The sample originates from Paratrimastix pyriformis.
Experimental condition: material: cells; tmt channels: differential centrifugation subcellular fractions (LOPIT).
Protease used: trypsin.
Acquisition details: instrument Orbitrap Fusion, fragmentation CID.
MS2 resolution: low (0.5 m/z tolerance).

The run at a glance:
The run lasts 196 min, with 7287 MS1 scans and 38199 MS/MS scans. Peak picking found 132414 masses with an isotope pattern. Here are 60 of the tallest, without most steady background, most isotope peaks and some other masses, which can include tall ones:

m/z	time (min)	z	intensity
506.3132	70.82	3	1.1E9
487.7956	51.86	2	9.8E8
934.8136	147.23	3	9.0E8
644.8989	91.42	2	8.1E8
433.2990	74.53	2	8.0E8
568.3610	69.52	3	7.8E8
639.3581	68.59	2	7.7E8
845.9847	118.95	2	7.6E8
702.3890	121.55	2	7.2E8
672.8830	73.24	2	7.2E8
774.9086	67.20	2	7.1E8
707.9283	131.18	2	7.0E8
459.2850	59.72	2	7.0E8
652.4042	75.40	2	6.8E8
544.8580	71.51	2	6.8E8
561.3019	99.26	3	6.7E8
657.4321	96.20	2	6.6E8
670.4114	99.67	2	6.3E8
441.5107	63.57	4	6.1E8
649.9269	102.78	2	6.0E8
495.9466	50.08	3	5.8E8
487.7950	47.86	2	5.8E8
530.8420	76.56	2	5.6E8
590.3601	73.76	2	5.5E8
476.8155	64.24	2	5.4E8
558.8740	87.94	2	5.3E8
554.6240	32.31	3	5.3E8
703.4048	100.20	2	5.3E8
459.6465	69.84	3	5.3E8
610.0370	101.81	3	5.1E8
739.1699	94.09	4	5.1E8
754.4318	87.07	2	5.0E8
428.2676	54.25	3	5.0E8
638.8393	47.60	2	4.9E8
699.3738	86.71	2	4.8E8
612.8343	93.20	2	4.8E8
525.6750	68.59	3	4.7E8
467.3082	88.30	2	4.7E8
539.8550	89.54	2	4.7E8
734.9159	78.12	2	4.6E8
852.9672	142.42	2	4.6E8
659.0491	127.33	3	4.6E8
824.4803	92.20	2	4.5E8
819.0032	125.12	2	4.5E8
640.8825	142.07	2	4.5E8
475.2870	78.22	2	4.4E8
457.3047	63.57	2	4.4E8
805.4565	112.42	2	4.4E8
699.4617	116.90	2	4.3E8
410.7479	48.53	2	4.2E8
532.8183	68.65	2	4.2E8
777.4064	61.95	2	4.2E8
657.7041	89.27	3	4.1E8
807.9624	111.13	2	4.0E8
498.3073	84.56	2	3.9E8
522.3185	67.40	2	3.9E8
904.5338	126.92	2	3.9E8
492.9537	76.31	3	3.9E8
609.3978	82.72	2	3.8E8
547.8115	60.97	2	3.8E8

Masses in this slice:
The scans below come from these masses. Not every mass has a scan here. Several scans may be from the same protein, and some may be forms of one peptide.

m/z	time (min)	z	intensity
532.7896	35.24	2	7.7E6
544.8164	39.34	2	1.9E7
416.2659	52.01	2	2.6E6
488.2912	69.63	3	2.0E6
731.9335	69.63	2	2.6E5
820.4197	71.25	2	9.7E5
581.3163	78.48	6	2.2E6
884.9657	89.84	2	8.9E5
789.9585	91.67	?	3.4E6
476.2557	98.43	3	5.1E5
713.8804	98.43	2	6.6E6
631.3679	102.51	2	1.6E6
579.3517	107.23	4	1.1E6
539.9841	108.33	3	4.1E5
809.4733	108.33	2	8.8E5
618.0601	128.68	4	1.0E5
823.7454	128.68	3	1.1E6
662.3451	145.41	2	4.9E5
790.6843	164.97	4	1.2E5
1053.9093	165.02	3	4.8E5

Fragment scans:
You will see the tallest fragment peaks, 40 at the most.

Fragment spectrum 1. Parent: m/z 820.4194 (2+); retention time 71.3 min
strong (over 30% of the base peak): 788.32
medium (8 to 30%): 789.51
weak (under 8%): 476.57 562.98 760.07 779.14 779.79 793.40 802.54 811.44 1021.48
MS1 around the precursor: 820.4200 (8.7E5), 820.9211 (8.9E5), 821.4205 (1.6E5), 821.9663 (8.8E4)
Possible sequences:
- [TMT6plex]-M[Oxidation]IEEVQSGQFAR (about even, 60%)
- none of these (about even, 40%)
Annotated peaks:
ion	m/z
precursor-H2O^2+	811.44

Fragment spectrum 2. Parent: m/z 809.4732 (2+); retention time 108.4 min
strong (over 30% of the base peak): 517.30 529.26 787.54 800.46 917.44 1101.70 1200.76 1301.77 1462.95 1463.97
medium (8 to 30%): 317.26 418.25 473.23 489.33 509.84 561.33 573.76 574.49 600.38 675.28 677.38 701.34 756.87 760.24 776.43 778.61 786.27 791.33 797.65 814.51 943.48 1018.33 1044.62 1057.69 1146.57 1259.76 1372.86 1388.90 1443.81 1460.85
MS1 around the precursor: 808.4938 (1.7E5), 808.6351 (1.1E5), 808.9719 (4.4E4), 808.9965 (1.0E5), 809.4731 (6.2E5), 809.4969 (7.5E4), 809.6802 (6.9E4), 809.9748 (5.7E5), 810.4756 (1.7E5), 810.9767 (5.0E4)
Possible sequences:
- [TMT6plex]-STVGTEITGALLAR (almost certain, 99%)
Annotated peaks:
ion	m/z
y11	1101.70
precursor-H2O^2+	800.46
b3	517.30
y13	1301.77
y12	1200.76
b7	917.44
a6	776.43
b2	418.25
b10	1146.57
y7	701.34
b5	675.28
y10	1044.62
b6-H2O	786.27
b11	1259.76
y8	814.51
b13	1443.81
y6	600.38
b1	317.26
y9	943.48
b4	574.49
b12	1372.86
a3	489.33

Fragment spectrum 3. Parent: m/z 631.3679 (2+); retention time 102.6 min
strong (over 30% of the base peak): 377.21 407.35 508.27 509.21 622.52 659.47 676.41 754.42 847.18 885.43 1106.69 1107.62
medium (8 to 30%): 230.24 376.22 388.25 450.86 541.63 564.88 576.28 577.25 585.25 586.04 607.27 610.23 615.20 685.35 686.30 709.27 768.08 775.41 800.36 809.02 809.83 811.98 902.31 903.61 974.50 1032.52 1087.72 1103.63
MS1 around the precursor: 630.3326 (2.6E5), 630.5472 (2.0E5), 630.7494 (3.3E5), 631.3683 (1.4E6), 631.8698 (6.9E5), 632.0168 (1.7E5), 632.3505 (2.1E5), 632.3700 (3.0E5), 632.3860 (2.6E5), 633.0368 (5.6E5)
Possible sequences:
- [TMT6plex]-FMPAVQALR (almost certain, 99%)
Annotated peaks:
ion	m/z
y7	754.42
b2	508.27
precursor-H2O^2+	622.52
y8	885.43
b1	377.21
b4	676.41
b5	775.41
b6	903.61
b8	1087.72
b7	974.50

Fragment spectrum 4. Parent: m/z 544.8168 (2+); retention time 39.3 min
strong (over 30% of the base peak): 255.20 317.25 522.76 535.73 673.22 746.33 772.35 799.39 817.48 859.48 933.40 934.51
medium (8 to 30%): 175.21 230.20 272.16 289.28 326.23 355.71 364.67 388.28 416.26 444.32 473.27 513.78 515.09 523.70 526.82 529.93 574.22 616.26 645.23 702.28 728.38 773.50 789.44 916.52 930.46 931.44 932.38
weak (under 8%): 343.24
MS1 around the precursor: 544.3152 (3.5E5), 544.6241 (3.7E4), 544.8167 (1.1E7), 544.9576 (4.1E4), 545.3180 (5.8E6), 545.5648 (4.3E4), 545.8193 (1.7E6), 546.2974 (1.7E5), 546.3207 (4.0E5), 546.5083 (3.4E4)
Possible sequences:
- [TMT6plex]-SVGTATAPR (almost certain, 99%)
Annotated peaks:
ion	m/z
precursor-H2O^2+	535.73
b7	817.48
y7	673.22
b6	746.33
y8	772.35
b7-H2O	799.39
b1	317.25
b5	645.23
b2	416.26
b6-H2O	728.38
b4	574.22
y2	272.16
y8 isotope	773.50
a2	388.28
y5	515.09
b3	473.27
a1	289.28
a7	789.44
y1	175.21
y6	616.26
y4	444.32
y3	343.24

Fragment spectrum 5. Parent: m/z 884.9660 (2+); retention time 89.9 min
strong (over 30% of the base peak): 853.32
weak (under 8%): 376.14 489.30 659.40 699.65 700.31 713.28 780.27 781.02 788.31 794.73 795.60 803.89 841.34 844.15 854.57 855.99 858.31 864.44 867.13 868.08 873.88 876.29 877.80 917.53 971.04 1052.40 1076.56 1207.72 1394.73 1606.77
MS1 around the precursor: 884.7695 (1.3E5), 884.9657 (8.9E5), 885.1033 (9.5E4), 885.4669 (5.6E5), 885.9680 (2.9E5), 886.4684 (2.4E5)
Possible sequences:
- [TMT6plex]-M[Oxidation]GEMSAEEGLLK[TMT6plex] (about even, 60%)
- [TMT6plex]-MGEM[Oxidation]SAEEGLLK[TMT6plex] (less likely, 30%)
Annotated peaks (first sequence):
ion	m/z
y4	659.40
y1	376.14
y2	489.30

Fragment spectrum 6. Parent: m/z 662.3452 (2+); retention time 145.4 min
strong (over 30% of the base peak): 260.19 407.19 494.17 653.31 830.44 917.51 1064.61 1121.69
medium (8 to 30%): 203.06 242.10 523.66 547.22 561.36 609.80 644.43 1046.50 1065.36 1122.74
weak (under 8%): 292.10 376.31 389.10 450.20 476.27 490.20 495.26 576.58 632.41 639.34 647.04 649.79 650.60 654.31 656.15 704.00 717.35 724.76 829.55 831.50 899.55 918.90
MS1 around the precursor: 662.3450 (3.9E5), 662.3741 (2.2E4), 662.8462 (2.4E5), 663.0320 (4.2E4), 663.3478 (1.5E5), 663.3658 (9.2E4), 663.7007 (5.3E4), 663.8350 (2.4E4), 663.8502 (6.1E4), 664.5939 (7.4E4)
Possible sequences:
- [TMT6plex]-MADLGLSFGPS (almost certain, 99%)
Annotated peaks:
ion	m/z
b9	1121.69
b6	830.44
b7	917.51
precursor-H2O^2+	653.31
b8	1064.61
y5	494.17
y4	407.19
y3	260.19
y2	203.06
b3	547.22
y3-H2O	242.10
b8-H2O	1046.50
b9 isotope	1122.74
b7-H2O	899.55
b6 isotope	831.50
y5 isotope	495.26
y4-H2O	389.10
y5-H2O	476.27
b5	717.35
a4	632.41

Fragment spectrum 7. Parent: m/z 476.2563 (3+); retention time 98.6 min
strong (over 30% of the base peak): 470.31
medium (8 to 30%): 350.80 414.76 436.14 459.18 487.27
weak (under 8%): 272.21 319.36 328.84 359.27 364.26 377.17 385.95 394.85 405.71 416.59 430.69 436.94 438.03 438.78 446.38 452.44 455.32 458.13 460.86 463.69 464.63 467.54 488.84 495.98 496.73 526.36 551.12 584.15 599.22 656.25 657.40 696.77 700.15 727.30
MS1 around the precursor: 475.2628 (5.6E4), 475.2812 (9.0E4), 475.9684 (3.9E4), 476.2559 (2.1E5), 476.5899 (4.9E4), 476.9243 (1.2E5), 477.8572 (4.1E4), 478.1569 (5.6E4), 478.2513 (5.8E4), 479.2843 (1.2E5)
Possible sequences:
- [TMT6plex]-DTPLATYFNR (almost certain, 99%)
Annotated peaks:
ion	m/z
precursor-H2O^3+	470.31
y3	436.14
b6^2+	414.76
b7-H2O^2+	487.27
y5^2+	350.80
y4	599.22
b4	656.25
y5	700.15
b5	727.30
b4 isotope	657.40

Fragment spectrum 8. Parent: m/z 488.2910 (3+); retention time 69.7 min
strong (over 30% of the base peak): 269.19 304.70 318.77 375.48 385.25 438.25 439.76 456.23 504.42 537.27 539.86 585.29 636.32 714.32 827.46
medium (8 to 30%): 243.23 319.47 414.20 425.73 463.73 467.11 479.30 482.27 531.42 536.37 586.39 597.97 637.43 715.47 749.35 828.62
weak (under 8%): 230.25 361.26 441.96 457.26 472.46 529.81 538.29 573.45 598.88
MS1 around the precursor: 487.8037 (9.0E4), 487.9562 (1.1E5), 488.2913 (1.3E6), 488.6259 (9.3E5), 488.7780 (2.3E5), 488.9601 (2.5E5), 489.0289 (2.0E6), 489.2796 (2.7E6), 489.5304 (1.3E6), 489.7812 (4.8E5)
Possible sequences:
- [TMT6plex]-AHVVLEEAPLR (almost certain, 99%)
Annotated peaks:
ion	m/z
b4^2+	318.77
b6^2+	439.76
y7	827.46
b5^2+	375.48
y6	714.32
y5	585.29
b7^2+	504.42
b4	636.32
b3	537.27
b2	438.25
y4	456.23
b3^2+	269.19
b8^2+	539.86
y3	385.25
y7^2+	414.20
precursor-H2O^3+	482.27
y7 isotope	828.62
y8^2+	463.73
y6 isotope	715.47
b5	749.35
b4 isotope	637.43
y5 isotope	586.39
b3 isotope	538.29
y4 isotope	457.26

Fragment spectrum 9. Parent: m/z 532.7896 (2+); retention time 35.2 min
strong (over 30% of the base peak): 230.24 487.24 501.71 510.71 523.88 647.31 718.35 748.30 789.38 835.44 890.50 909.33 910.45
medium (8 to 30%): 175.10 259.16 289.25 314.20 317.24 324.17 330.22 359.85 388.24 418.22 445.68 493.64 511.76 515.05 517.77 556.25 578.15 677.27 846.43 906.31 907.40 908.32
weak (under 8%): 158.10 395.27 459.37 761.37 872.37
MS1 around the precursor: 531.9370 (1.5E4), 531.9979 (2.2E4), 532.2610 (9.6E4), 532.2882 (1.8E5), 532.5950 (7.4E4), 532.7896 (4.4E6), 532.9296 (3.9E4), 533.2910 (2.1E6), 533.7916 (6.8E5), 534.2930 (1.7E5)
Possible sequences:
- [TMT6plex]-SAVC[Carbamidomethyl]AATR (almost certain, 99%)
Annotated peaks:
ion	m/z
precursor-H2O^2+	523.88
b3	487.24
b6	789.38
b5	718.35
b7	890.50
y7	748.30
b4	647.31
y1	175.10
y6	677.27
b2	388.24
b1	317.24
y5	578.15
y2-NH3	259.16
y4	418.22
a1	289.25
y3-NH3 or y6-H2O^2+	330.22
a3	459.37
b7-H2O	872.37
a6	761.37
y1-NH3	158.10

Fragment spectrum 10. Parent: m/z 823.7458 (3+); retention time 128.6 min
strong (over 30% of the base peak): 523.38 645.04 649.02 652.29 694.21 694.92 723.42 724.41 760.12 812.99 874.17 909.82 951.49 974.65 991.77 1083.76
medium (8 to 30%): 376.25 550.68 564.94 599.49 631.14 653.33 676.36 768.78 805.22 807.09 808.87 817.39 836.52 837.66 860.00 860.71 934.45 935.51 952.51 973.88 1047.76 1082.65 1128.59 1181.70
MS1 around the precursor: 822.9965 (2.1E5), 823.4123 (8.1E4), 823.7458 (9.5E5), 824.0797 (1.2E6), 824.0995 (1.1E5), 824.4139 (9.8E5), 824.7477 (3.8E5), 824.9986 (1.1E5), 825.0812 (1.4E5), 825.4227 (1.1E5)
Possible sequences:
- [TMT6plex]-ALFDEEGHC[Carbamidomethyl]VMDIAEFK[TMT6plex] (almost certain, 99%)
Annotated peaks:
ion	m/z
y4	723.42
b9^2+	645.04
b13^2+	874.17
b11^2+	760.12
b14^2+	909.82
b10^2+	694.21
y3	652.29
y2	523.38
y6	951.49
y4 isotope	724.41
y7	1082.65
b4	676.36
b8^2+	564.94
y5	836.52
b15^2+	973.88
b16^2+	1047.76
y6 isotope	952.51
b6	934.45
y1	376.25
y8	1181.70
y11^2+	768.78
b12^2+	817.39
y3 isotope	653.33
b8	1128.59
b6 isotope	935.51
y5 isotope	837.66

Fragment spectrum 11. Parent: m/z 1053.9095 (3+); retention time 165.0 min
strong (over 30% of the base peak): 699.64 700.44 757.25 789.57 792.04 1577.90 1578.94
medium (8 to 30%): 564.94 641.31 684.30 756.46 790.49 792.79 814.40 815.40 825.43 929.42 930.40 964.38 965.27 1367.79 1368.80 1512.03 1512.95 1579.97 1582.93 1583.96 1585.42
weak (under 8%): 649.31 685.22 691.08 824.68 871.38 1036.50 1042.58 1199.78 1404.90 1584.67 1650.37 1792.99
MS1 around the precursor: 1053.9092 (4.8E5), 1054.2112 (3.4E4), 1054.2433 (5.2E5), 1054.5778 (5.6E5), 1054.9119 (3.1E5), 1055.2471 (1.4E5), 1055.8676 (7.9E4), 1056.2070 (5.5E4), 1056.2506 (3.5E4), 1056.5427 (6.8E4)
Possible sequences:
- [TMT6plex]-ANLLTEQEAQALAPLPDLLDPQETIAR (highly likely, 90%)
Annotated peaks:
ion	m/z
b13^2+	792.04
y14^2+	789.57
y14	1577.90
b12^2+	756.46
b13	1582.93
y12	1367.79
y15^2+	825.43
b8^2+	564.94
y7	814.40
y8	929.42
y12^2+	684.30
b12	1512.03
b4	641.31
b12 isotope	1512.95
b9	1199.78
b15	1792.99
y9	1042.58
b6	871.38

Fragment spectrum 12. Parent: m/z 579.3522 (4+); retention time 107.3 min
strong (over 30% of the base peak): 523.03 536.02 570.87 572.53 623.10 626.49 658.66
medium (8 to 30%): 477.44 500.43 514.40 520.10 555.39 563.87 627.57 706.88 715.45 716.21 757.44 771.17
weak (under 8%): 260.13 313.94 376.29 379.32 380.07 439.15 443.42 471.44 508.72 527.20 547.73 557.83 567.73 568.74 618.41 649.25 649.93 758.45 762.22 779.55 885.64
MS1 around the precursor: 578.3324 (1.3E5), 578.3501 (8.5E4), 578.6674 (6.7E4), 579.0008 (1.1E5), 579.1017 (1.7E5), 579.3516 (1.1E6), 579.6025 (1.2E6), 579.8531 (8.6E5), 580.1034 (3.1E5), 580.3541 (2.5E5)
Possible sequences:
- [TMT6plex]-VLLAMQNATVPAHLHLK[TMT6plex] (almost certain, 99%)
Annotated peaks:
ion	m/z
y9^2+	623.10
b8^2+	536.02
y7^2+	523.03
y3 or b4	626.49
y10^2+	658.66
y8^2+	572.53
y11^2+	715.45
b7^2+	500.43
y11-H2O^2+ or y11-NH3^2+	706.88
b5	757.44
y12^3+	520.10
y13^3+ or y8-NH3^2+	563.87
b3	555.39
y11^3+	477.44
b6	885.64
b5 isotope	758.45
y1	376.29

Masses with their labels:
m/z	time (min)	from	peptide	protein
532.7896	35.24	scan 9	[TMT6plex]-SAVC[Carbamidomethyl]AATR	Narbonolide/10-deoxymethynolide synthase PikA1 (A0ABQ8U9J5)
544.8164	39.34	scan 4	[TMT6plex]-SVGTATAPR	Narbonolide/10-deoxymethynolide synthase PikA1 (A0ABQ8U9J5)
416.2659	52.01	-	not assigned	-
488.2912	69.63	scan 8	[TMT6plex]-AHVVLEEAPLR	Narbonolide/10-deoxymethynolide synthase PikA1 (A0ABQ8U9J5)
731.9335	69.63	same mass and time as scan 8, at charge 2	[TMT6plex]-AHVVLEEAPLR	Narbonolide/10-deoxymethynolide synthase PikA1 (A0ABQ8U9J5)
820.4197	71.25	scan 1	[TMT6plex]-M[Oxidation]IEEVQSGQFAR (uncertain)	Narbonolide/10-deoxymethynolide synthase PikA1 (A0ABQ8U9J5), if the peptide is right
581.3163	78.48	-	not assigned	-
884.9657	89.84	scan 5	[TMT6plex]-M[Oxidation]GEMSAEEGLLK[TMT6plex] (site uncertain)	Narbonolide/10-deoxymethynolide synthase PikA1 (A0ABQ8U9J5)
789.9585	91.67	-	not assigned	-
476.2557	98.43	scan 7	[TMT6plex]-DTPLATYFNR	Narbonolide/10-deoxymethynolide synthase PikA1 (A0ABQ8U9J5)
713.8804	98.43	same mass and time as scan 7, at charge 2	[TMT6plex]-DTPLATYFNR	Narbonolide/10-deoxymethynolide synthase PikA1 (A0ABQ8U9J5)
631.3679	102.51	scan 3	[TMT6plex]-FMPAVQALR	Narbonolide/10-deoxymethynolide synthase PikA1 (A0ABQ8U9J5)
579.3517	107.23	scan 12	[TMT6plex]-VLLAMQNATVPAHLHLK[TMT6plex]	Narbonolide/10-deoxymethynolide synthase PikA1 (A0ABQ8U9J5)
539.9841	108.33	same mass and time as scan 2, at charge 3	[TMT6plex]-STVGTEITGALLAR	Narbonolide/10-deoxymethynolide synthase PikA1 (A0ABQ8U9J5)
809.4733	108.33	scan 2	[TMT6plex]-STVGTEITGALLAR	Narbonolide/10-deoxymethynolide synthase PikA1 (A0ABQ8U9J5)
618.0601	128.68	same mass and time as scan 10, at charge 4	[TMT6plex]-ALFDEEGHC[Carbamidomethyl]VMDIAEFK[TMT6plex]	Narbonolide/10-deoxymethynolide synthase PikA1 (A0ABQ8U9J5)
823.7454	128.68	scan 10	[TMT6plex]-ALFDEEGHC[Carbamidomethyl]VMDIAEFK[TMT6plex]	Narbonolide/10-deoxymethynolide synthase PikA1 (A0ABQ8U9J5)
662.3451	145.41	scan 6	[TMT6plex]-MADLGLSFGPS	Narbonolide/10-deoxymethynolide synthase PikA1 (A0ABQ8U9J5)
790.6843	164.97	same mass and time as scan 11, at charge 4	[TMT6plex]-ANLLTEQEAQALAPLPDLLDPQETIAR	Narbonolide/10-deoxymethynolide synthase PikA1 (A0ABQ8U9J5)
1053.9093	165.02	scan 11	[TMT6plex]-ANLLTEQEAQALAPLPDLLDPQETIAR	Narbonolide/10-deoxymethynolide synthase PikA1 (A0ABQ8U9J5)

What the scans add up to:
- Scans 2, 3, 4, 5, 6, 7, 8, 9, 10, 11 and 12: 11 peptides of Narbonolide/10-deoxymethynolide synthase PikA1 (PAPYR_8948, A0ABQ8U9J5). These scans cover residues 9639-9655, 9701-9711, 10051-10058, 10093-10101, 10326-10352, 10367-10377, 10483-10499, 10633-10646, 10662-10682 and 10757-10766 of its 17079 residues. Scan 1 may belong here too.